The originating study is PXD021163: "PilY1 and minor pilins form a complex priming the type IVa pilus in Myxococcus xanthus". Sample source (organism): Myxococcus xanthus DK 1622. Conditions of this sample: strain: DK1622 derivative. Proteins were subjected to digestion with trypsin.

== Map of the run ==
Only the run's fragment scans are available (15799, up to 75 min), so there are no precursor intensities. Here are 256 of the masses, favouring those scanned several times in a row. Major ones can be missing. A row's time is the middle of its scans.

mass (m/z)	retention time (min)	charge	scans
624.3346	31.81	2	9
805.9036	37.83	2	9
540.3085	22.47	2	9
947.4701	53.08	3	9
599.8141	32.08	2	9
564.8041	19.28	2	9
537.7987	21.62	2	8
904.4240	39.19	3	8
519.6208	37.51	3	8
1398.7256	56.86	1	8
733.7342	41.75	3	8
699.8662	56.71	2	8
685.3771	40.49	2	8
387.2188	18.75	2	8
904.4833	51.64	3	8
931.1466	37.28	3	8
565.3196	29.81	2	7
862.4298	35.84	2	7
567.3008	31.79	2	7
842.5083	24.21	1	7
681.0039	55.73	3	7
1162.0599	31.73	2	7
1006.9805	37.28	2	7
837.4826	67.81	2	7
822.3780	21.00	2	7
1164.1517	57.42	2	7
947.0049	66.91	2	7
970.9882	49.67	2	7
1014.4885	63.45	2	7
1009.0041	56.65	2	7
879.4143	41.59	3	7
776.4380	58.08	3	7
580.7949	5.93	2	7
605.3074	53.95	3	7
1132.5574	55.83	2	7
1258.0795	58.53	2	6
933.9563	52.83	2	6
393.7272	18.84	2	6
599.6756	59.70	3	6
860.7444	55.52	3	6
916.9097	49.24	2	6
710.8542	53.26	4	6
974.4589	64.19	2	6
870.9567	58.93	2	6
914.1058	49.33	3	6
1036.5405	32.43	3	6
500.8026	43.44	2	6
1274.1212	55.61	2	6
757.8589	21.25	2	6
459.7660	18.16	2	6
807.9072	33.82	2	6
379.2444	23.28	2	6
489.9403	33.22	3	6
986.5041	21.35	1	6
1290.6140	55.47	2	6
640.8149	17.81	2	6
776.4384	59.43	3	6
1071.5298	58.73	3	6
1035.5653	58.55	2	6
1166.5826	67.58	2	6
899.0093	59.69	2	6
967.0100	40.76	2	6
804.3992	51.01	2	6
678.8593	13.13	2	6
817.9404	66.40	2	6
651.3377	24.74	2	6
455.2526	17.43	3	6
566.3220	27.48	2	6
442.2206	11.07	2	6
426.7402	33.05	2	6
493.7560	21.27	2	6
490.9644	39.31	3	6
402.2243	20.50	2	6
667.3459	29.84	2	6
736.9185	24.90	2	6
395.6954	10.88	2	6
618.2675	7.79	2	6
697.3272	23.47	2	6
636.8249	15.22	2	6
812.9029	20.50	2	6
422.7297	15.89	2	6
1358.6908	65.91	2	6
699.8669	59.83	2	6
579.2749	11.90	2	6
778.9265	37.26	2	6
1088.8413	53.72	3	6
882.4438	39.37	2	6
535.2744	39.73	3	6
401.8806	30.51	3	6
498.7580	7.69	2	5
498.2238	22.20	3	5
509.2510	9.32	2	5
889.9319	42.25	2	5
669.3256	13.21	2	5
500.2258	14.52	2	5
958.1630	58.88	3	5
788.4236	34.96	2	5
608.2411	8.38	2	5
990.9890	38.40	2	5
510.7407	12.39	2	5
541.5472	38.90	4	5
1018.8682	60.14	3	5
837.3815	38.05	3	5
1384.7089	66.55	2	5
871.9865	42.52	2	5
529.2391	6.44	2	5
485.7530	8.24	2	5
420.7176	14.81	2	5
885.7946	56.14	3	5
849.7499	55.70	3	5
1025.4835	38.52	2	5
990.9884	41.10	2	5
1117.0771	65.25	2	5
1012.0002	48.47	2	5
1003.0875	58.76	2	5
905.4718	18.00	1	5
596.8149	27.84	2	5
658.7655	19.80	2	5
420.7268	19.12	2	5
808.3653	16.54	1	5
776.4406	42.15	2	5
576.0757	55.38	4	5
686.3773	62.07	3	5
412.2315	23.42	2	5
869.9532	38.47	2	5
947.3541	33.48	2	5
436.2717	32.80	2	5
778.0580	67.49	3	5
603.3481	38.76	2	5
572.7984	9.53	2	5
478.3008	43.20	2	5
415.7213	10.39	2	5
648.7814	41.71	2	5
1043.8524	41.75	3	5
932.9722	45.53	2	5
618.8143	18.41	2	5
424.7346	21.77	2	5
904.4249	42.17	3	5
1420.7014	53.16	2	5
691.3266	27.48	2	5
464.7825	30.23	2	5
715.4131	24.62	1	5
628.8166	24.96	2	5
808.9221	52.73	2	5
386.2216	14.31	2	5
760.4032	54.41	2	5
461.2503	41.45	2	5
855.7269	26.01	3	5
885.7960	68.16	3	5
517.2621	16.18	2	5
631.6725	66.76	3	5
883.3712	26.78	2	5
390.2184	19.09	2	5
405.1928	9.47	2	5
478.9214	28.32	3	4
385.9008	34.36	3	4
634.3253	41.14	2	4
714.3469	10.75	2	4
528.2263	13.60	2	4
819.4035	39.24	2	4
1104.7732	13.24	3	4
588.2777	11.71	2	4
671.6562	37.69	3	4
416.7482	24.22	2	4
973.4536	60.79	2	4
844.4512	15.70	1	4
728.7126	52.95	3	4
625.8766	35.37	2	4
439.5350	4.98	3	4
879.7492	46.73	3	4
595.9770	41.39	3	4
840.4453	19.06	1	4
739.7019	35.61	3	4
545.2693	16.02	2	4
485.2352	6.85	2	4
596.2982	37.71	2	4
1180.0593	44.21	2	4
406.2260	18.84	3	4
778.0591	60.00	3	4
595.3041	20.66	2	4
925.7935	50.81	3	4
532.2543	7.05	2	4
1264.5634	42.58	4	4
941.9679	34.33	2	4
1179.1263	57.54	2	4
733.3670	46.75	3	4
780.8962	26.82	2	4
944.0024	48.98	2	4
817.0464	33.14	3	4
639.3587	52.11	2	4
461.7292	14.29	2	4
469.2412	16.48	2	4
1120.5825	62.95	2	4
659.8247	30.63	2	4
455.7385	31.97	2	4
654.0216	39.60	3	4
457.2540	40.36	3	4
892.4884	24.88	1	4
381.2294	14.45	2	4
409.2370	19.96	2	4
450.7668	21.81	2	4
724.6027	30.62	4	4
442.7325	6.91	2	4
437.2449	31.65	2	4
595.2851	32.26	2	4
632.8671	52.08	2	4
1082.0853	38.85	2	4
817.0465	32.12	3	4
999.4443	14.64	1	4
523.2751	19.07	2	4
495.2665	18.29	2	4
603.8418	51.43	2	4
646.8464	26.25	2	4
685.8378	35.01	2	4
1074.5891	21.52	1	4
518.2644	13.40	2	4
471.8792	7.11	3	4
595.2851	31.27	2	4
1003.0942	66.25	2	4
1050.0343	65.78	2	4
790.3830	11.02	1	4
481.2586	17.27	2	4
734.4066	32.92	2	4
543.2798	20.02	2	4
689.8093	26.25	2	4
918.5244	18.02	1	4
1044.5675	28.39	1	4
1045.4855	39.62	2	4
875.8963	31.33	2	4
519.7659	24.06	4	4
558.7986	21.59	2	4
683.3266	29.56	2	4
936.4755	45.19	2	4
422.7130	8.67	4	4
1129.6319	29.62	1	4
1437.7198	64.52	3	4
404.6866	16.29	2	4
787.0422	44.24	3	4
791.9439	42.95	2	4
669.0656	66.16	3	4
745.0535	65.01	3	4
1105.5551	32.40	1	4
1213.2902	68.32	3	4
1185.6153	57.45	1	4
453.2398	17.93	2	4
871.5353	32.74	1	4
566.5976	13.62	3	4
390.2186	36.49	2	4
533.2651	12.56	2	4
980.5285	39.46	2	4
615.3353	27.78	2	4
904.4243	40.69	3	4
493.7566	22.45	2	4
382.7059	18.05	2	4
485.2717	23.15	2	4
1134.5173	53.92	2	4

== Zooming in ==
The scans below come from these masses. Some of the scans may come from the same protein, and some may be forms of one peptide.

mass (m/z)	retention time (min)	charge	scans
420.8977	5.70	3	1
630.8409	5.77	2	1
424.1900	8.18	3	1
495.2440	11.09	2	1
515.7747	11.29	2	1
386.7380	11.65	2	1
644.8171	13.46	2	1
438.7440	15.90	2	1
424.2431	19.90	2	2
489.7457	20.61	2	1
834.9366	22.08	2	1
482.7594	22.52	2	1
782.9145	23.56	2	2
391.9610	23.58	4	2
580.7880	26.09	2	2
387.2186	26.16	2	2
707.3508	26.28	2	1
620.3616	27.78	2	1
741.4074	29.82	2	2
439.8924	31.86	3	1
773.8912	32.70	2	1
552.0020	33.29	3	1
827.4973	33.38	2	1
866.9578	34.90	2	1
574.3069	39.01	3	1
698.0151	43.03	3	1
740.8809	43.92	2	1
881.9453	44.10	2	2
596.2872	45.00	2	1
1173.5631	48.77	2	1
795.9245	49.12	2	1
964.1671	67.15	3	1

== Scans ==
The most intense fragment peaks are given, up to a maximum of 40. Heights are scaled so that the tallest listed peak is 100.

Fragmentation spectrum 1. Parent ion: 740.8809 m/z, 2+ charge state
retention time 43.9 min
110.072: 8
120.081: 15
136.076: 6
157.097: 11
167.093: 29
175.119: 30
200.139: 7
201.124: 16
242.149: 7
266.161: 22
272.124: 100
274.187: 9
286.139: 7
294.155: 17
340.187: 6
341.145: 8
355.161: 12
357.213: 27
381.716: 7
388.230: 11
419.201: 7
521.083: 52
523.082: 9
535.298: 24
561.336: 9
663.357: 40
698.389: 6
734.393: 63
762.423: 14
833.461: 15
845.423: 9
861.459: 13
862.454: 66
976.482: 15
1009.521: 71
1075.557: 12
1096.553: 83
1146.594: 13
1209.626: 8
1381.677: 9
Rank 1: VGDLSFQAQFNVR 99%
Interpreted peaks: 175.119 (y1), 274.187 (y2), 388.230 (y3), 535.298 (y4), 663.357 (y5), 734.393 (y6), 862.454 (y7), 1009.521 (y8), 1096.553 (y9), 1381.677 (y12), 157.097 (b2), 272.124 (b3), 845.423 (y7-NH3), 201.124 (int. LS), 286.139 (int. GDL), 120.081 (imm. F)

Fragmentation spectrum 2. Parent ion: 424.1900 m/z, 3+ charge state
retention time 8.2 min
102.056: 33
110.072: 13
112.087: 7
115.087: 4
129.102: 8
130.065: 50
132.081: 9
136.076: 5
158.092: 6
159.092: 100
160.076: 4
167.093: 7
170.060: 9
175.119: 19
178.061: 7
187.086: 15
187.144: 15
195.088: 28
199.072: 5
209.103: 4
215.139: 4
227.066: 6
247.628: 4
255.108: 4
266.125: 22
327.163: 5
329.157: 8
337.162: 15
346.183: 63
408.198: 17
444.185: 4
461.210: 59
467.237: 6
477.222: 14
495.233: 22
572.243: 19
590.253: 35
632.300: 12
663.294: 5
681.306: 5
Rank 1: GHAAASWEDGNR 99%
Interpreted peaks: 175.119 (y1), 346.183 (y3), 461.210 (y4), 590.253 (y5), 195.088 (b2), 266.125 (b3), 337.162 (b4), 408.198 (b5), 495.233 (b6), 681.306 (b7), 158.092 (y1-NH3), 329.157 (y3-NH3), 444.185 (y4-NH3), 572.243 (y5-H2O), 477.222 (b6-H2O), 663.294 (b7-H2O), 167.093 (a2), 467.237 (a6), 209.103 (int. HA), 102.056 (imm. E), 110.072 (imm. H), 112.087 (imm. R-NH3), 159.092 (imm. W)

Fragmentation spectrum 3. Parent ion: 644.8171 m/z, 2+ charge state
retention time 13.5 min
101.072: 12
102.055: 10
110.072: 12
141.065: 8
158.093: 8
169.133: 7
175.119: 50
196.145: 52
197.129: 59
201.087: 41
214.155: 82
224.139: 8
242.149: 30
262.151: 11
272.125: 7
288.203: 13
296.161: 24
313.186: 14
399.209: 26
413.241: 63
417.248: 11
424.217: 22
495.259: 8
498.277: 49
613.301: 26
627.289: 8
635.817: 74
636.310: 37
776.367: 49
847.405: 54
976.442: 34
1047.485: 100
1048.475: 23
Rank 1: QLAEAYDVHSR 99%
Interpreted peaks: 175.119 (y1), 262.151 (y2), 399.209 (y3), 498.277 (y4), 613.301 (y5), 776.367 (y6), 847.405 (y7), 976.442 (y8), 1047.485 (y9), 242.149 (b2), 313.186 (b3), 158.093 (y1-NH3), 224.139 (b2-H2O), 296.161 (b3-NH3), 424.217 (b4-H2O), 495.259 (b5-H2O), 101.072 (a1), 214.155 (a2), 635.817 (precursor-H2O++), 201.087 (int. AE), 272.125 (int. AEA), 102.055 (imm. E), 110.072 (imm. H)

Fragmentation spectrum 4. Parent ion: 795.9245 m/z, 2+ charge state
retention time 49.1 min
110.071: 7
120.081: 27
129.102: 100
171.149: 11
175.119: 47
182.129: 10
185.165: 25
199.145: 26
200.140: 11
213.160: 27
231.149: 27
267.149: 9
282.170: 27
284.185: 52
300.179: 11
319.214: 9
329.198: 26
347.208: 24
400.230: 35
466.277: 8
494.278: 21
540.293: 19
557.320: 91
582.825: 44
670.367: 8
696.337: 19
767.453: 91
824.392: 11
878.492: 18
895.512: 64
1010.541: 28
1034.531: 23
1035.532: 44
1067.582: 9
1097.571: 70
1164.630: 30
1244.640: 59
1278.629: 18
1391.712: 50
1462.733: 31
Rank 1: KAFFSDQPIPWVR 99%
Interpreted peaks: 175.119 (y1), 557.320 (y4), 767.453 (y6), 895.512 (y7), 1010.541 (y8), 1097.571 (y9), 1244.640 (y10), 1391.712 (y11), 1462.733 (y12), 200.140 (b2), 347.208 (b3), 494.278 (b4), 696.337 (b6), 824.392 (b7), 1034.531 (b9), 540.293 (y4-NH3), 878.492 (y7-NH3), 182.129 (b2-H2O), 329.198 (b3-H2O), 319.214 (a3), 120.081 (imm. F)

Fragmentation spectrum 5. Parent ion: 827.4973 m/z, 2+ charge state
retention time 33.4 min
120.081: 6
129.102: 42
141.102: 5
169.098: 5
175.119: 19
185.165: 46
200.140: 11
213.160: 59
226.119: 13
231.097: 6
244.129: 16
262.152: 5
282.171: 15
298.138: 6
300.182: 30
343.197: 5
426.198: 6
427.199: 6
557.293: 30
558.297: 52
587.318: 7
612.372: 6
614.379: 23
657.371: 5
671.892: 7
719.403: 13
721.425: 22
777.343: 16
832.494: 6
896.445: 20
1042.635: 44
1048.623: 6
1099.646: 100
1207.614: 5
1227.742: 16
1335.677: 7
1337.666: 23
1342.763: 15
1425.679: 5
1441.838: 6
Rank 1: VIVDKGPIITQTTLR 50% or VIVDKGPLITQTTLR 50%
I/L variants: identical fragment masses.
Interpreted peaks under the best match: 175.119 (y1), 719.403 (y6), 832.494 (y7), 1042.635 (y9), 1099.646 (y10), 1227.742 (y11), 614.379 (y11++), 1342.763 (y12), 671.892 (y12++), 1441.838 (y13), 721.425 (y13++), 213.160 (b2), 612.372 (b6), 185.165 (a2), 244.129 (int. DK), 343.197 (int. VDK)

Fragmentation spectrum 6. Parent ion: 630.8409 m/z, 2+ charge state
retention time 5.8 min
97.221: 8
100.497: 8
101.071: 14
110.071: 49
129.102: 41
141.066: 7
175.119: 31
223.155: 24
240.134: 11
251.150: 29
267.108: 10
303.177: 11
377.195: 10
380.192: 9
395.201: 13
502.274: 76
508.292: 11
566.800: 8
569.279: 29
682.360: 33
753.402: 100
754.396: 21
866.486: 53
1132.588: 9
Rank 1: KEHIAIHEAGR 99%
Interpreted peaks: 175.119 (y1), 303.177 (y3), 569.279 (y5), 682.360 (y6), 753.402 (y7), 866.486 (y8), 502.274 (y9++), 1132.588 (y10), 566.800 (y10++), 395.201 (b3), 508.292 (b4), 240.134 (b2-H2O), 377.195 (b3-H2O), 223.155 (int. HI-CO), 251.150 (int. HI), 267.108 (int. EH), 380.192 (int. EHI), 110.071 (imm. H)

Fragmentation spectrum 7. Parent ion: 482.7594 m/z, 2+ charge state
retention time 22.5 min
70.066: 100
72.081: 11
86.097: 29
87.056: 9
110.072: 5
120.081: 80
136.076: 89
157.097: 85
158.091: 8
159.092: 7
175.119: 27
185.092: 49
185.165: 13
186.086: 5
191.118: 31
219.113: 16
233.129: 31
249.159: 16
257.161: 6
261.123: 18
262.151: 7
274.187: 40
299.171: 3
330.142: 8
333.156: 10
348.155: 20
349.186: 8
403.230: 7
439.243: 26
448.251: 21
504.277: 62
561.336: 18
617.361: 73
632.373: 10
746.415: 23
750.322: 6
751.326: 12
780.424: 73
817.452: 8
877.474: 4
Rank 1: SPYLTEVR 99%
Interpreted peaks: 175.119 (y1), 274.187 (y2), 403.230 (y3), 504.277 (y4), 617.361 (y5), 780.424 (y6), 877.474 (y7), 439.243 (y7++), 185.092 (b2), 348.155 (b3), 158.091 (y1-NH3), 257.161 (y2-NH3), 330.142 (b3-H2O), 157.097 (a2), 233.129 (int. PY-CO), 261.123 (int. PY), 70.066 (imm. P), 72.081 (imm. V), 86.097 (imm. L/I), 136.076 (imm. Y)

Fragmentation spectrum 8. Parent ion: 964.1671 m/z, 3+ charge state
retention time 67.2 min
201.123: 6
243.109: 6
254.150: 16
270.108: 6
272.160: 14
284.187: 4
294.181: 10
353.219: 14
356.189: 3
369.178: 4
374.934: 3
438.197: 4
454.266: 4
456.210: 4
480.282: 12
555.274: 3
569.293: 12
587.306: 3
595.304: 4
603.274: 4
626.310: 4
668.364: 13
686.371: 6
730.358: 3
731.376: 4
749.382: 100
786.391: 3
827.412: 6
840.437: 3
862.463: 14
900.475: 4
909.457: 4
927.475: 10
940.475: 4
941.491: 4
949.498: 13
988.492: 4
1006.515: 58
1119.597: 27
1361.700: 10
Rank 1: GLTVTDVATSPISMGVNQLGSLPGDSVFK 90%
Interpreted peaks: 294.181 (y2), 480.282 (y4), 595.304 (y5), 749.382 (y7), 862.463 (y8), 949.498 (y9), 1006.515 (y10), 1119.597 (y11), 1361.700 (y13), 272.160 (b3), 587.306 (b6), 686.371 (b7), 731.376 (y7-H2O), 988.492 (y10-H2O), 254.150 (b3-H2O), 353.219 (b4-H2O), 454.266 (b5-H2O), 569.293 (b6-H2O), 668.364 (b7-H2O), 840.437 (b9-H2O), 927.475 (b10-H2O), 201.123 (int. TV), 243.109 (int. NQ), 270.108 (int. PGD), 356.189 (int. NQL), 456.210 (int. PGDSV), 603.274 (int. PGDSVF)

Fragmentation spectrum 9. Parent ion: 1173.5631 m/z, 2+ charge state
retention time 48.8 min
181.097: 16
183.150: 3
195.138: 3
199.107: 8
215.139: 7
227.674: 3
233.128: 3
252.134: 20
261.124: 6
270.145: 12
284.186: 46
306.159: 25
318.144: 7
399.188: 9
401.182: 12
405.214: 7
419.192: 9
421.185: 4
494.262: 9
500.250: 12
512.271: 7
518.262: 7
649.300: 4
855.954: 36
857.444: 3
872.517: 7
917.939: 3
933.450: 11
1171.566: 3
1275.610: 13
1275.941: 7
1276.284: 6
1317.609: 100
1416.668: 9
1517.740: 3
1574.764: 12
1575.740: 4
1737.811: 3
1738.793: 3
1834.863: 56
Rank 1: ELPTAPYGTVPGTEGNIVEDMR 90%
Interpreted peaks: 306.159 (y2), 421.185 (y3), 649.300 (y5), 933.450 (y8), 1317.609 (y12), 1416.668 (y13), 1517.740 (y14), 1574.764 (y15), 1737.811 (y16), 1834.863 (y17), 917.939 (y17++), 512.271 (b5), 494.262 (b5-H2O), 215.139 (a2), 181.097 (int. PT-H2O), 199.107 (int. PT), 233.128 (int. PY-CO), 252.134 (int. PTA-H2O), 261.124 (int. PY), 270.145 (int. PTA), 318.144 (int. PYG), 419.192 (int. PYGT), 518.262 (int. PYGTV)

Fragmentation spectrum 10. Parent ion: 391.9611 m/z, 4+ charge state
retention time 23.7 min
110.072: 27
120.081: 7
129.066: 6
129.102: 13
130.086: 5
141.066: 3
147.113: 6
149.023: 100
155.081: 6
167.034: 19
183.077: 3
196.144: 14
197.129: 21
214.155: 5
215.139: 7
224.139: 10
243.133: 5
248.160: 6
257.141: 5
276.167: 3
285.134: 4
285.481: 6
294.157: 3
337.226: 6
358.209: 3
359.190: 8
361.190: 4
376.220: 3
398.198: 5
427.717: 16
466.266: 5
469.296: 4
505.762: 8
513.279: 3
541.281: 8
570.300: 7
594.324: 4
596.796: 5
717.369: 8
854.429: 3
Rank 1: QLLEAGVHFGHQTK 99%
Interpreted peaks: 147.113 (y1), 248.160 (y2), 376.220 (y3), 513.279 (y4), 257.141 (y4++), 570.300 (y5), 717.369 (y6), 359.190 (y6++), 854.429 (y7), 427.717 (y7++), 285.481 (y7+++), 505.762 (y9++), 541.281 (y10++), 361.190 (y10+++), 129.102 (y1-H2O), 130.086 (y1-NH3), 358.209 (y3-H2O), 596.796 (y11-H2O++), 224.139 (b2-H2O), 337.226 (b3-H2O), 466.266 (b4-H2O), 594.324 (b6-H2O), 214.155 (a2), 129.066 (int. AG), 215.139 (int. LE-CO), 243.133 (int. LE), 285.134 (int. HF), 294.157 (int. GVH), 110.072 (imm. H), 120.081 (imm. F)

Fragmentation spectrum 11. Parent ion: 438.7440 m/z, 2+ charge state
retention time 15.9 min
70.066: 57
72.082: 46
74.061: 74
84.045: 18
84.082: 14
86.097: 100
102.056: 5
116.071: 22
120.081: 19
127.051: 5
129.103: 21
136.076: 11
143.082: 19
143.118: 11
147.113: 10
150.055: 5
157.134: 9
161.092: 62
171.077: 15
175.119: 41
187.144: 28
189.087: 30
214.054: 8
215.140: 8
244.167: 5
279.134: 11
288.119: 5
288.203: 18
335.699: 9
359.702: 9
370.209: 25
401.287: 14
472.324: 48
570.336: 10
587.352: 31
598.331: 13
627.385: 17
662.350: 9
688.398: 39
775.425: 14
Rank 1: TSTDAIIR 99%
Interpreted peaks: 175.119 (y1), 288.203 (y2), 401.287 (y3), 472.324 (y4), 587.352 (y5), 688.398 (y6), 775.425 (y7), 189.087 (b2), 335.699 (y6-H2O++), 171.077 (b2-H2O), 74.061 (a1), 161.092 (a2), 288.119 (int. TDA), 86.097 (imm. L/I)

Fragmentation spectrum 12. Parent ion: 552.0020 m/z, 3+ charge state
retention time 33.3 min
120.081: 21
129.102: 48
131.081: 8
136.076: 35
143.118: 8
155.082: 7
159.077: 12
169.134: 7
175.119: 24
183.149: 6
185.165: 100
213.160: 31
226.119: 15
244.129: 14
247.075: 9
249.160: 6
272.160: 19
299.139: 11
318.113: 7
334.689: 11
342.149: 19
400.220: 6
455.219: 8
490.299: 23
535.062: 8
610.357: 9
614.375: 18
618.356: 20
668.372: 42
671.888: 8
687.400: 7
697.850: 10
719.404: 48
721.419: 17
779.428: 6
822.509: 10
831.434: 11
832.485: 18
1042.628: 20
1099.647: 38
Rank 1: VIVDKGPIITQTTLR 50% or VIVDKGPLITQTTLR 50%
I/L variants: identical fragment masses.
Interpreted peaks under the best match: 175.119 (y1), 490.299 (y4), 618.356 (y5), 719.404 (y6), 832.485 (y7), 1042.628 (y9), 1099.647 (y10), 614.375 (y11++), 671.888 (y12++), 721.419 (y13++), 213.160 (b2), 822.509 (b8), 185.165 (a2), 155.082 (int. GP), 244.129 (int. DK), 400.220 (int. VDKG)

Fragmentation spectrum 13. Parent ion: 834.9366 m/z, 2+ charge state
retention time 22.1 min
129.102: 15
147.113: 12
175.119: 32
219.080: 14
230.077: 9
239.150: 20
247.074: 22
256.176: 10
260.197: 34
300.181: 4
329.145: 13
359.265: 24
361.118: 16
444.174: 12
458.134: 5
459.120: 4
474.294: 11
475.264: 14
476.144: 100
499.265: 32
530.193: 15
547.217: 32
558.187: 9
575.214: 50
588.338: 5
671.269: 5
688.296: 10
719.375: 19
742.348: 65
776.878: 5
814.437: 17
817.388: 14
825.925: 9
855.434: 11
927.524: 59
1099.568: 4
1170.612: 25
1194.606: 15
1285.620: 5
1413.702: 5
Rank 1: VRQDAGDLPLETQAR 99%
Interpreted peaks: 175.119 (y1), 475.264 (y4), 814.437 (y7), 927.524 (y8), 1099.568 (y10), 1170.612 (y11), 1285.620 (y12), 1413.702 (y13), 256.176 (b2), 499.265 (b4), 742.348 (b7), 855.434 (b8), 1194.606 (b11), 776.878 (y14-NH3++), 239.150 (b2-NH3), 825.925 (precursor-H2O++)

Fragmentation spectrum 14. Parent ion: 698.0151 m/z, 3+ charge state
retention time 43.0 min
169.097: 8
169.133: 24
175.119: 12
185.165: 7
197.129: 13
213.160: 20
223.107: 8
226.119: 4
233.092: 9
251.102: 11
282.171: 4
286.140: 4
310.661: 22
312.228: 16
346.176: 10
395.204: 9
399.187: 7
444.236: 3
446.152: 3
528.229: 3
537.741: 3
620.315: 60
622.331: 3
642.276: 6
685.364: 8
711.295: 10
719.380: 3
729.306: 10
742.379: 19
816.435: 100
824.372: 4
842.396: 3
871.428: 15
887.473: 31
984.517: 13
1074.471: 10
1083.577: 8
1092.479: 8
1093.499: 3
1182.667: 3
Rank 1: YSLPVSDENSIAPVPQYGR 90%
Interpreted peaks: 175.119 (y1), 395.204 (y3), 620.315 (y5), 310.661 (y5++), 719.380 (y6), 816.435 (y7), 887.473 (y8), 444.236 (y8++), 251.102 (b2), 1092.479 (b10), 233.092 (b2-H2O), 346.176 (b3-H2O), 1074.471 (b10-H2O), 223.107 (a2), 169.097 (int. AP), 169.133 (int. PV-CO), 197.129 (int. PV), 226.119 (int. PQ), 399.187 (int. PVSD), 446.152 (int. SDEN), 528.229 (int. PVSDE), 642.276 (int. PVSDEN)

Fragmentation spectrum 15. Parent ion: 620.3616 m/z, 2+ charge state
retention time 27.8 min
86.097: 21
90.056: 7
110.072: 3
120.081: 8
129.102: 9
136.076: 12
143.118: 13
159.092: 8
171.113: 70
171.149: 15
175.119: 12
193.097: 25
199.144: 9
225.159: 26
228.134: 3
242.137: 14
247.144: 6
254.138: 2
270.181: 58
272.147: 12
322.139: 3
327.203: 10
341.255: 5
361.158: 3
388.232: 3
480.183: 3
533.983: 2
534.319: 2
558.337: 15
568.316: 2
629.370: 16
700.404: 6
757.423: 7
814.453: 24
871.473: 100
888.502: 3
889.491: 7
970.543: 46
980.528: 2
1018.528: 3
Rank 1: VAVVGGGAAGLAAAR 99%
Interpreted peaks: 175.119 (y1), 388.232 (y4), 558.337 (y6), 629.370 (y7), 700.404 (y8), 757.423 (y9), 814.453 (y10), 871.473 (y11), 970.543 (y12), 171.113 (b2), 270.181 (b3), 143.118 (a2), 171.149 (int. VV-CO), 199.144 (int. VV), 327.203 (int. AVVG), 86.097 (imm. L/I)

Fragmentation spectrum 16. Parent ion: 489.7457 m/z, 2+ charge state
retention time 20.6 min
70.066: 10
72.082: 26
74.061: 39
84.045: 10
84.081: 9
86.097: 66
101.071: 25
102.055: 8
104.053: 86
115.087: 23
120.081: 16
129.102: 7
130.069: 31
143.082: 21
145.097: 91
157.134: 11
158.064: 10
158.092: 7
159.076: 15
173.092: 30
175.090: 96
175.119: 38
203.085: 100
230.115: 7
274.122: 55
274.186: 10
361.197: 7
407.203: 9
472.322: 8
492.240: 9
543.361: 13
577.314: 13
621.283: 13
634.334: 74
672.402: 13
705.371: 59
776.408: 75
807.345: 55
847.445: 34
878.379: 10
Rank 1: MAAAGGITMR 99%
Interpreted peaks: 175.119 (y1), 407.203 (y3), 577.314 (y5), 634.334 (y6), 705.371 (y7), 776.408 (y8), 847.445 (y9), 203.085 (b2), 274.122 (b3), 158.092 (y1-NH3), 175.090 (a2), 115.087 (int. AA-CO), 143.082 (int. AA), 74.061 (imm. T), 86.097 (imm. L/I), 104.053 (imm. M)
Probable second peptide in the scan: TAGEEMWR (2+, m/z 490.22): 173.092 (b2), 230.115 (b3), 361.197 (y2), 492.240 (y3), 621.283 (y4), 807.345 (y6), 878.379 (y7)

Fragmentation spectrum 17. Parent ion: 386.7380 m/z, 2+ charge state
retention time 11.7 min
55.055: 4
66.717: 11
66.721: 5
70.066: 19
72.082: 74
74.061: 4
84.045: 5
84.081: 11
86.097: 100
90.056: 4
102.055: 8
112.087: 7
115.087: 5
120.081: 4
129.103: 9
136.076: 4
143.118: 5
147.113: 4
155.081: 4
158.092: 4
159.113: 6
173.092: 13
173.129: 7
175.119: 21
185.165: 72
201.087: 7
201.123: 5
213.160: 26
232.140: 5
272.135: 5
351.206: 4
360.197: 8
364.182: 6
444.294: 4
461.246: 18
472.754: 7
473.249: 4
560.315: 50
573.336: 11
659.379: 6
Rank 1: LVVTANR 99%
Interpreted peaks: 175.119 (y1), 360.197 (y3), 461.246 (y4), 560.315 (y5), 659.379 (y6), 213.160 (b2), 158.092 (y1-NH3), 272.135 (y2-NH3), 185.165 (a2), 155.081 (int. TA-H2O), 173.092 (int. TA), 173.129 (int. VT-CO), 201.123 (int. VT), 72.082 (imm. V), 74.061 (imm. T), 86.097 (imm. L/I), 112.087 (imm. R-NH3)

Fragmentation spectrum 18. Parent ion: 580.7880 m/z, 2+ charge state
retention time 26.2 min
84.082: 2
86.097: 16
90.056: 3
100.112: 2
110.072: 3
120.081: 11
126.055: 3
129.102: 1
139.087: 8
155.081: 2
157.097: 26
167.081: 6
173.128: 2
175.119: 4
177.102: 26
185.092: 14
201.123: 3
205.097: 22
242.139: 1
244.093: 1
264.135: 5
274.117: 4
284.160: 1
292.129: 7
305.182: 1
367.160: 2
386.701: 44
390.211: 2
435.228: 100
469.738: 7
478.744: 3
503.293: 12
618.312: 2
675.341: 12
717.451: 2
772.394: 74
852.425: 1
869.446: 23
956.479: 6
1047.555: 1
Rank 1: GFSPPGDLNTR 99%
Interpreted peaks: 175.119 (y1), 390.211 (y3), 503.293 (y4), 675.341 (y6), 772.394 (y7), 386.701 (y7++), 869.446 (y8), 435.228 (y8++), 956.479 (y9), 478.744 (y9++), 205.097 (b2), 292.129 (b3), 852.425 (y8-NH3), 469.738 (y9-H2O++), 274.117 (b3-H2O), 177.102 (a2), 264.135 (a3), 155.081 (int. PG), 157.097 (int. SP-CO), 167.081 (int. SP-H2O), 185.092 (int. SP), 367.160 (int. PPGD), 86.097 (imm. L/I), 120.081 (imm. F)

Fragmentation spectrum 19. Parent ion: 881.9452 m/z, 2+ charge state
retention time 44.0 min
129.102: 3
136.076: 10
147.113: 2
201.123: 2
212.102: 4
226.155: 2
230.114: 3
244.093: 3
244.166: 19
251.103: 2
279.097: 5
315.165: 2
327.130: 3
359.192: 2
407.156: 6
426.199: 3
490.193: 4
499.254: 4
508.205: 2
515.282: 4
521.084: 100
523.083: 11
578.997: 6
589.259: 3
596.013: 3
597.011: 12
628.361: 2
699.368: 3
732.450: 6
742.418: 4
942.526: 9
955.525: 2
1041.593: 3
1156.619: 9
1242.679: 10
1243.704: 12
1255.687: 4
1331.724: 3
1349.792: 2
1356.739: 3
Rank 1: YDQTVDVSINLGVDPK 99%
Interpreted peaks: 147.113 (y1), 244.166 (y2), 359.192 (y3), 515.282 (y5), 628.361 (y6), 942.526 (y9), 1041.593 (y10), 1156.619 (y11), 1255.687 (y12), 1356.739 (y13), 279.097 (b2), 407.156 (b3), 508.205 (b4), 129.102 (y1-H2O), 226.155 (y2-H2O), 490.193 (b4-H2O), 589.259 (b5-H2O), 251.103 (a2), 315.165 (int. SIN), 136.076 (imm. Y)

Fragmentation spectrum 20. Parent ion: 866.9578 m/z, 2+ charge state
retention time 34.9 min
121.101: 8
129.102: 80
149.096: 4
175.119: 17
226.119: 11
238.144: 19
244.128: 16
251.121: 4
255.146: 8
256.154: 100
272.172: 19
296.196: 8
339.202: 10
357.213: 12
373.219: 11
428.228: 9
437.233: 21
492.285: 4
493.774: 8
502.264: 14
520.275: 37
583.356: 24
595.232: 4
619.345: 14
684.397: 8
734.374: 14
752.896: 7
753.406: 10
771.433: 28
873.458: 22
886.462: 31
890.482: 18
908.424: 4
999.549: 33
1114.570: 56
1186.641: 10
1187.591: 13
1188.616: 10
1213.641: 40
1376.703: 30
Rank 1: LDKYVDLDSTPITPR 99%
Interpreted peaks: 175.119 (y1), 272.172 (y2), 373.219 (y3), 583.356 (y5), 684.397 (y6), 771.433 (y7), 886.462 (y8), 999.549 (y9), 1114.570 (y10), 1213.641 (y11), 1376.703 (y12), 752.896 (y13++), 357.213 (b3), 520.275 (b4), 619.345 (b5), 734.374 (b6), 255.146 (y2-NH3), 339.202 (b3-H2O), 502.264 (b4-H2O), 244.128 (int. DK)

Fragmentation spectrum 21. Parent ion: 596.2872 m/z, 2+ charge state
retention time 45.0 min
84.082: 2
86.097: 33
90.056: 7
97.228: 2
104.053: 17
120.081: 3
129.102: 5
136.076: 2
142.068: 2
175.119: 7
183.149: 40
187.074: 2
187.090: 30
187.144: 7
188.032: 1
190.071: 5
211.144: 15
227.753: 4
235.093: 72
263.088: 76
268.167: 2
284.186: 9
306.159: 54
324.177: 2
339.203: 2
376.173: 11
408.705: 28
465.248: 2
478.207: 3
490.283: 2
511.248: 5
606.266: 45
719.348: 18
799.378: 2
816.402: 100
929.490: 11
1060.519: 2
Rank 1: MMLPIGAGDMR 99%
Interpreted peaks: 175.119 (y1), 306.159 (y2), 478.207 (y4), 606.266 (y6), 719.348 (y7), 816.402 (y8), 408.705 (y8++), 929.490 (y9), 465.248 (y9++), 1060.519 (y10), 263.088 (b2), 376.173 (b3), 799.378 (y8-NH3), 235.093 (a2), 183.149 (int. LP-CO), 211.144 (int. LP), 268.167 (int. PIG), 339.203 (int. PIGA), 511.248 (int. PIGAGD), 86.097 (imm. L/I), 104.053 (imm. M)

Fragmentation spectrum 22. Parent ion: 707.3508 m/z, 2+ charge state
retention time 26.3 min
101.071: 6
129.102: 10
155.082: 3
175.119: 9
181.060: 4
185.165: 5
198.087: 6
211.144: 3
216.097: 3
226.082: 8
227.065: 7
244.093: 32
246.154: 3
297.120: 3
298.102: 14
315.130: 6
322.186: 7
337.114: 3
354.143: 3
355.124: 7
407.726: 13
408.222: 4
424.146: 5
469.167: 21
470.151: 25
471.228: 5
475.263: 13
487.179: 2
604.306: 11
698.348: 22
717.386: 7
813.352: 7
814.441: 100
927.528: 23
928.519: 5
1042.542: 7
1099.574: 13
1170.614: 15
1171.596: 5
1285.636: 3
Compared with scan 13, this peptide measures about 255.17 Da lighter. Recurring here: scan 13's y1, y4, y7, y8, y10, y11 and y12. Moved by the same mass: scan 13's b4 to 244.093 (b2 here), b7 to 487.179 (b5 here).
Rank 1: QDAGDLPLETQAR 99%
Interpreted peaks: 175.119 (y1), 246.154 (y2), 475.263 (y4), 604.306 (y5), 717.386 (y6), 814.441 (y7), 407.726 (y7++), 927.528 (y8), 1042.542 (y9), 1099.574 (y10), 1170.614 (y11), 1285.636 (y12), 244.093 (b2), 315.130 (b3), 487.179 (b5), 226.082 (b2-H2O), 227.065 (b2-NH3), 297.120 (b3-H2O), 298.102 (b3-NH3), 354.143 (b4-H2O), 355.124 (b4-NH3), 469.167 (b5-H2O), 470.151 (b5-NH3), 101.071 (a1), 216.097 (a2), 698.348 (precursor-H2O++), 211.144 (int. LP)

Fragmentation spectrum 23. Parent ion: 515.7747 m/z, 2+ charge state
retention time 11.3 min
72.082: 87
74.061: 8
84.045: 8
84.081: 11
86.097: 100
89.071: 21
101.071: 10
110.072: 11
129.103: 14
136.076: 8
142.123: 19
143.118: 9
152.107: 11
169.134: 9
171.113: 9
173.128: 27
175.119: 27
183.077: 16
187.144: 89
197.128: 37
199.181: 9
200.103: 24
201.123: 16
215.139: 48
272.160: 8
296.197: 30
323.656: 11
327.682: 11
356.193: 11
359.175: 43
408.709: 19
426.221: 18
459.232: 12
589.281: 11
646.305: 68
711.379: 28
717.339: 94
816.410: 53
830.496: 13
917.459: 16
Rank 1: LTVAGYHNR 99%
Interpreted peaks: 175.119 (y1), 426.221 (y3), 589.281 (y4), 646.305 (y5), 323.656 (y5++), 717.339 (y6), 359.175 (y6++), 816.410 (y7), 408.709 (y7++), 917.459 (y8), 459.232 (y8++), 215.139 (b2), 197.128 (b2-H2O), 296.197 (b3-H2O), 187.144 (a2), 143.118 (int. VA-CO), 171.113 (int. VA), 173.128 (int. TV-CO), 201.123 (int. TV), 272.160 (int. TVA), 72.082 (imm. V), 74.061 (imm. T), 86.097 (imm. L/I), 110.072 (imm. H), 136.076 (imm. Y)

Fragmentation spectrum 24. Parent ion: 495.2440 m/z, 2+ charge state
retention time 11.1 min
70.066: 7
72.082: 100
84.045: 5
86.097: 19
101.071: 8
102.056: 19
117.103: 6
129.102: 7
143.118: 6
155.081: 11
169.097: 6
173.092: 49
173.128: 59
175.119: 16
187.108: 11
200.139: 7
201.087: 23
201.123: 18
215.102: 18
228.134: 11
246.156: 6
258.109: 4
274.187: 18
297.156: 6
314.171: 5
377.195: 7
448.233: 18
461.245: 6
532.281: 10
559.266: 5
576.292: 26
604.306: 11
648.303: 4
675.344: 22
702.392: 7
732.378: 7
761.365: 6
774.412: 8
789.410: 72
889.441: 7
Rank 1: AEGGVQAMAR 99%
Interpreted peaks: 175.119 (y1), 246.156 (y2), 377.195 (y3), 448.233 (y4), 576.292 (y5), 732.378 (y7), 789.410 (y8), 201.087 (b2), 258.109 (b3), 559.266 (y5-NH3), 173.092 (a2), 200.139 (int. VQ-CO), 228.134 (int. VQ), 72.082 (imm. V), 84.045 (imm. E-H2O), 101.071 (imm. Q), 102.056 (imm. E)
Probable second peptide in the scan: VDVASQDVR (2+, m/z 494.76): 215.102 (b2), 274.187 (y2), 314.171 (b3), 604.306 (y5), 675.344 (y6), 774.412 (y7), 889.441 (y8)

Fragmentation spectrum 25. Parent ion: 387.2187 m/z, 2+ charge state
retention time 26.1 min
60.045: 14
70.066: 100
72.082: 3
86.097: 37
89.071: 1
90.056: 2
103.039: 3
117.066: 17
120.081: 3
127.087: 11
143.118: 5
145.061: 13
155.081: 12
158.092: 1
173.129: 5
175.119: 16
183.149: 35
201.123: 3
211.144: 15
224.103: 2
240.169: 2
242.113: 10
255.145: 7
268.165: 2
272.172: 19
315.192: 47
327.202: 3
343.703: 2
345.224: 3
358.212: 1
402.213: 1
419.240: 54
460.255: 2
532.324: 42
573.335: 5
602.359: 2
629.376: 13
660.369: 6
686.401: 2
Rank 1: SGPLFPR 99%
Interpreted peaks: 175.119 (y1), 272.172 (y2), 419.240 (y3), 532.324 (y4), 629.376 (y5), 315.192 (y5++), 686.401 (y6), 343.703 (y6++), 145.061 (b2), 242.113 (b3), 158.092 (y1-NH3), 255.145 (y2-NH3), 402.213 (y3-NH3), 224.103 (b3-H2O), 60.045 (a1), 117.066 (a2), 127.087 (int. GP-CO), 155.081 (int. GP), 183.149 (int. PL-CO), 211.144 (int. PL), 268.165 (int. GPL), 358.212 (int. PLF), 70.066 (imm. P), 86.097 (imm. L/I), 120.081 (imm. F)

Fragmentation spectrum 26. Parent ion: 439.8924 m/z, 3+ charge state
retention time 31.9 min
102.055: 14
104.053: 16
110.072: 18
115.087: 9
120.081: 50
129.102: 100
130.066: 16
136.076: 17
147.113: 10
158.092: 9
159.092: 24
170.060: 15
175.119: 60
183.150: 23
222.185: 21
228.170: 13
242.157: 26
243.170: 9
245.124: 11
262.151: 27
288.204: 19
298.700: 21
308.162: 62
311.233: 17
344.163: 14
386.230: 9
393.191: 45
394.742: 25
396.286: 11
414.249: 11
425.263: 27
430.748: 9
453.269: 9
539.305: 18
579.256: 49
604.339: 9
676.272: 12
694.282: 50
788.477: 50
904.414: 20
Rank 1: VKWPIDGEMSR 99%
Interpreted peaks: 175.119 (y1), 262.151 (y2), 393.191 (y3), 579.256 (y5), 694.282 (y6), 904.414 (y8), 228.170 (b2), 414.249 (b3), 158.092 (y1-NH3), 245.124 (y2-NH3), 676.272 (y6-H2O), 102.055 (imm. E), 104.053 (imm. M), 159.092 (imm. W)

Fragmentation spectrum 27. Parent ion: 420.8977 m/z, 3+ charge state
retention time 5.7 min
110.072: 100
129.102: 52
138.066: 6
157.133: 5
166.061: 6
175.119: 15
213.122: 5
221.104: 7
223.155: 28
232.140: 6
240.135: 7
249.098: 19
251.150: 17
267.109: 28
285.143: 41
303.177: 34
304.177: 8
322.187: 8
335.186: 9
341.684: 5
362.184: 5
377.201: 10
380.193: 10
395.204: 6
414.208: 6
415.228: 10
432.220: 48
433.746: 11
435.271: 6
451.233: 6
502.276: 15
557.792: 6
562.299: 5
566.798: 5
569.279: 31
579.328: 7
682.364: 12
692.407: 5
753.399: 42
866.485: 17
Same neutral mass as scan 6, at another charge and at about the same time. Recurring here: scan 6's y1, y3, y5, y6, y7, y8, y9++ and y10++.
Rank 1: KEHIAIHEAGR 99%
Interpreted peaks: 175.119 (y1), 232.140 (y2), 303.177 (y3), 432.220 (y4), 569.279 (y5), 285.143 (y5++), 682.364 (y6), 341.684 (y6++), 753.399 (y7), 377.201 (y7++), 866.485 (y8), 433.746 (y8++), 502.276 (y9++), 335.186 (y9+++), 566.798 (y10++), 395.204 (b3), 579.328 (b5), 692.407 (b6), 414.208 (y4-H2O), 557.792 (y10-H2O++), 240.135 (b2-H2O), 562.299 (b5-NH3), 223.155 (int. HI-CO), 249.098 (int. EH-H2O), 251.150 (int. HI), 267.109 (int. EH), 322.187 (int. HIA), 362.184 (int. EHI-H2O), 380.193 (int. EHI), 435.271 (int. HIAI), 451.233 (int. EHIA), 110.072 (imm. H)

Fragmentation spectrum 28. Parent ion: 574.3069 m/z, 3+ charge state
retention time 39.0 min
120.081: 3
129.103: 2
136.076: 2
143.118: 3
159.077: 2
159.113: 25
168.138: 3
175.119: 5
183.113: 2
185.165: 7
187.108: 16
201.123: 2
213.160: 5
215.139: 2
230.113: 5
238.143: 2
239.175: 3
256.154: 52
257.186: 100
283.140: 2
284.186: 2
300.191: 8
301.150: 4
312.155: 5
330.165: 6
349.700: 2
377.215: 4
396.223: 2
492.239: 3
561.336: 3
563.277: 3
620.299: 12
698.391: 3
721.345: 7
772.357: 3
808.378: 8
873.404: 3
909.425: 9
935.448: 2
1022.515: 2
Rank 1: SVLVSAAALTSTGADTTR 99%
Interpreted peaks: 175.119 (y1), 377.215 (y3), 492.239 (y4), 563.277 (y5), 620.299 (y6), 721.345 (y7), 808.378 (y8), 909.425 (y9), 1022.515 (y10), 187.108 (b2), 300.191 (b3), 159.113 (a2), 230.113 (int. SAA), 301.150 (int. SAAA)

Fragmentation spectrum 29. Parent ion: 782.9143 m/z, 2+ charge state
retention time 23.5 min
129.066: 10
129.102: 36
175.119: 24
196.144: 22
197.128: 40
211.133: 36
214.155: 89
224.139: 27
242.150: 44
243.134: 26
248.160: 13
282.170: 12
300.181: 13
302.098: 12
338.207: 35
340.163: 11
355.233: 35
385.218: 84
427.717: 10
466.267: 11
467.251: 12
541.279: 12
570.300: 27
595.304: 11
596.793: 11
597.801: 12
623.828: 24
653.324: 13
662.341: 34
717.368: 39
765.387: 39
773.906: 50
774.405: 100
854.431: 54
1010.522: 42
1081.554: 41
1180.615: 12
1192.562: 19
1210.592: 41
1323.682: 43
The same neutral mass as scan 10, at another charge and at about the same time. The peaks in common include scan 10's y2, y5, y6, y7, y7++ and y10++.
Rank 1: QLLEAGVHFGHQTK 99%
Interpreted peaks: 248.160 (y2), 570.300 (y5), 717.368 (y6), 854.431 (y7), 427.717 (y7++), 1010.522 (y9), 1081.554 (y10), 541.279 (y10++), 1210.592 (y11), 1323.682 (y12), 662.341 (y12++), 242.150 (b2), 355.233 (b3), 595.304 (b11++), 129.102 (y1-H2O), 596.793 (y11-H2O++), 224.139 (b2-H2O), 338.207 (b3-NH3), 466.267 (b4-H2O), 467.251 (b4-NH3), 214.155 (a2), 773.906 (precursor-H2O++), 774.405 (precursor-NH3++), 129.066 (int. AG), 243.134 (int. LE)

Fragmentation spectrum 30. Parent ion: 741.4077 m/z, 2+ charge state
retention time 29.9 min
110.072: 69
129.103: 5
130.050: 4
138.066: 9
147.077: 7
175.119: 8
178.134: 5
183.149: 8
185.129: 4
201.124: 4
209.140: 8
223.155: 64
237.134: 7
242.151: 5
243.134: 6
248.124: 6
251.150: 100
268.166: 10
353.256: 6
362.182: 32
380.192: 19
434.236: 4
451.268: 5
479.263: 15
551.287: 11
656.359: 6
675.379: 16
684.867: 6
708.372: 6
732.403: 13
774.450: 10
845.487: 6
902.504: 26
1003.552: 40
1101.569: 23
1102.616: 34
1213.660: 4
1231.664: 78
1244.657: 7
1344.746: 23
Rank 1: HLEVTGAVGALGTTR 99%
Interpreted peaks: 175.119 (y1), 434.236 (y4), 675.379 (y7), 774.450 (y8), 845.487 (y9), 902.504 (y10), 1003.552 (y11), 1102.616 (y12), 1231.664 (y13), 1344.746 (y14), 251.150 (b2), 380.192 (b3), 479.263 (b4), 708.372 (b7), 1213.660 (y13-H2O), 362.182 (b3-H2O), 223.155 (a2), 451.268 (a4), 732.403 (precursor-H2O++), 185.129 (int. AL), 201.124 (int. VT), 242.151 (int. GAL), 243.134 (int. LE), 110.072 (imm. H)

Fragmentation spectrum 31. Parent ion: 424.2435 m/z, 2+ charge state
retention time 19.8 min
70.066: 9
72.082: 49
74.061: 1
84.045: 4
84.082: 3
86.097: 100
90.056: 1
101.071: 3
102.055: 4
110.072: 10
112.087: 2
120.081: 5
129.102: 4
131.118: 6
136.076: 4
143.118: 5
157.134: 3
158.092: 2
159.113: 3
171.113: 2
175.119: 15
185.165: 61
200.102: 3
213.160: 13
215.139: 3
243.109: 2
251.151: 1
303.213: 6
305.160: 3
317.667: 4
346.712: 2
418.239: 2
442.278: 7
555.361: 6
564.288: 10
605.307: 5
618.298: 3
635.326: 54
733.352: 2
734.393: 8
Rank 1: LVAGNAFR 99%
Interpreted peaks: 175.119 (y1), 564.288 (y5), 635.326 (y6), 734.393 (y7), 213.160 (b2), 158.092 (y1-NH3), 305.160 (y2-NH3), 618.298 (y6-NH3), 185.165 (a2), 143.118 (int. VA-CO), 171.113 (int. VA), 243.109 (int. AGN), 72.082 (imm. V), 86.097 (imm. L/I), 112.087 (imm. R-NH3), 120.081 (imm. F)

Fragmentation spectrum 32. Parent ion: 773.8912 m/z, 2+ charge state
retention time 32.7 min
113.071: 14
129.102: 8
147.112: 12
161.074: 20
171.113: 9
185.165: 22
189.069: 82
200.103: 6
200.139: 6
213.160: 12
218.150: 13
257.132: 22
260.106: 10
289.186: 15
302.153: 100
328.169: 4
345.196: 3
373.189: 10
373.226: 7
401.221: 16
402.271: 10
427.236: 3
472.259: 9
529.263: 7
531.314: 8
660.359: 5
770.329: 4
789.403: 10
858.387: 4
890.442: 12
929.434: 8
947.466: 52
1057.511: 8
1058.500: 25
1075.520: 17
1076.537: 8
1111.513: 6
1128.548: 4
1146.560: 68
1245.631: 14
Rank 1: GMLVAQGTEEELAAK 99%
Interpreted peaks: 147.112 (y1), 218.150 (y2), 289.186 (y3), 402.271 (y4), 531.314 (y5), 660.359 (y6), 789.403 (y7), 890.442 (y8), 947.466 (y9), 1075.520 (y10), 1146.560 (y11), 1245.631 (y12), 189.069 (b2), 302.153 (b3), 401.221 (b4), 472.259 (b5), 129.102 (y1-H2O), 200.139 (y2-H2O), 1057.511 (y10-H2O), 1058.500 (y10-NH3), 529.263 (y10-H2O++), 1128.548 (y11-H2O), 161.074 (a2), 373.226 (a4), 171.113 (int. VA), 185.165 (int. LV-CO), 200.103 (int. AQ), 213.160 (int. LV)

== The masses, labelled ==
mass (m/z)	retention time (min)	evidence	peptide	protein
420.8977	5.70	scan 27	KEHIAIHEAGR	rpsB
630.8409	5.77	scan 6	KEHIAIHEAGR	rpsB
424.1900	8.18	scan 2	GHAAASWEDGNR	TonB-dependent receptor (Q1DEY6)
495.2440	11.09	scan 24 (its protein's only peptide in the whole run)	AEGGVQAMAR	Uncharacterized protein (Q1DFM9) (rests on one peptide)
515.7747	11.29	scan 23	LTVAGYHNR	TonB-dependent receptor (Q1DEY6)
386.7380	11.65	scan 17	LVVTANR	TonB-dependent receptor (Q1DEY6)
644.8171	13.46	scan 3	QLAEAYDVHSR	Cytochrome c (Q1CZG0)
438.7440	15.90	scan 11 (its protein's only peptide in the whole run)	TSTDAIIR	Diacylglycerol kinase (Q1D8J3) (rests on one peptide)
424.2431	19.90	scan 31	LVAGNAFR	TonB-dependent receptor (Q1DEY6)
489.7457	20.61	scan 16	MAAAGGITMR	rpsB
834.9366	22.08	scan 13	VRQDAGDLPLETQAR	TonB-dependent receptor (Q1DEY6)
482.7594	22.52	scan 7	SPYLTEVR	Cytochrome c (Q1CZG0)
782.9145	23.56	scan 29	QLLEAGVHFGHQTK	rpsB
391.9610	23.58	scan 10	QLLEAGVHFGHQTK	rpsB
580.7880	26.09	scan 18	GFSPPGDLNTR	TonB-dependent receptor (Q1DEY6)
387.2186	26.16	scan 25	SGPLFPR	Cytochrome c (Q1CZG0)
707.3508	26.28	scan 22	QDAGDLPLETQAR	TonB-dependent receptor (Q1DEY6)
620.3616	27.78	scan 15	VAVVGGGAAGLAAAR	Pyridine nucleotide-disulphide oxidoreductase (Q1D5D1)
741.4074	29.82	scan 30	HLEVTGAVGALGTTR	TonB-dependent receptor (Q1DEY6)
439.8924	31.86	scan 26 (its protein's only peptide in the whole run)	VKWPIDGEMSR	Lipoprotein (Q1D105) (rests on one peptide)
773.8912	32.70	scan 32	GMLVAQGTEEELAAK	ABC transporter, ATP-binding protein (Q1DC24)
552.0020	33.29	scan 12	VIVDKGPIITQTTLR (I or L uncertain)	Bacterial Ig-like domain protein (Q1CXK7)
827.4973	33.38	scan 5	VIVDKGPIITQTTLR (I or L uncertain)	Bacterial Ig-like domain protein (Q1CXK7)
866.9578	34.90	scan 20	LDKYVDLDSTPITPR	TonB-dependent receptor (Q1DEY6)
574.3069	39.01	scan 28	SVLVSAAALTSTGADTTR	TonB-dependent receptor (Q1DEY6)
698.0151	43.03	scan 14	YSLPVSDENSIAPVPQYGR	TonB-dependent receptor (Q1DEY6)
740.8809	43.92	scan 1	VGDLSFQAQFNVR	TonB-dependent receptor (Q1DEY6)
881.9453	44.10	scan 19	YDQTVDVSINLGVDPK	rplA
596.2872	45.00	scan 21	MMLPIGAGDMR	TonB-dependent receptor (Q1DEY6)
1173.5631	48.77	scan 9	ELPTAPYGTVPGTEGNIVEDMR	TonB-dependent receptor (Q1DEY6)
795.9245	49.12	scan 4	KAFFSDQPIPWVR	Cytochrome c (Q1CZG0)
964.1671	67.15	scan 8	GLTVTDVATSPISMGVNQLGSLPGDSVFK	Bacterial Ig-like domain protein (Q1CXK7)

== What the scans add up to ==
- Scans 1, 2, 9, 13, 14, 17, 18, 20, 21, 22, 23, 28, 30 and 31: 14 peptides of TonB-dependent receptor (MXAN_0518, Q1DEY6). These scans cover residues 275-281, 402-412, 479-523, 548-560, 563-584, 663-677, 702-716, 731-738, 781-789, 869-879 and 930-948 of its 958 residues.
- Scans 3, 4, 7 and 25: 4 peptides of Cytochrome c (MXAN_6078, Q1CZG0). These scans cover residues 2-8, 99-119 and 202-212 of its 220 residues.
- Scans 5, 8 and 12: 2 peptides of Bacterial Ig-like domain protein (MXAN_6749, Q1CXK7). These scans cover residues 281-309 and 440-454 of its 496 residues.
- Scans 6, 10, 16, 27 and 29: 3 peptides of Small ribosomal subunit protein uS2 (rpsB, Q1D1H9). These scans cover residues 1-24 and 171-181 of its 312 residues.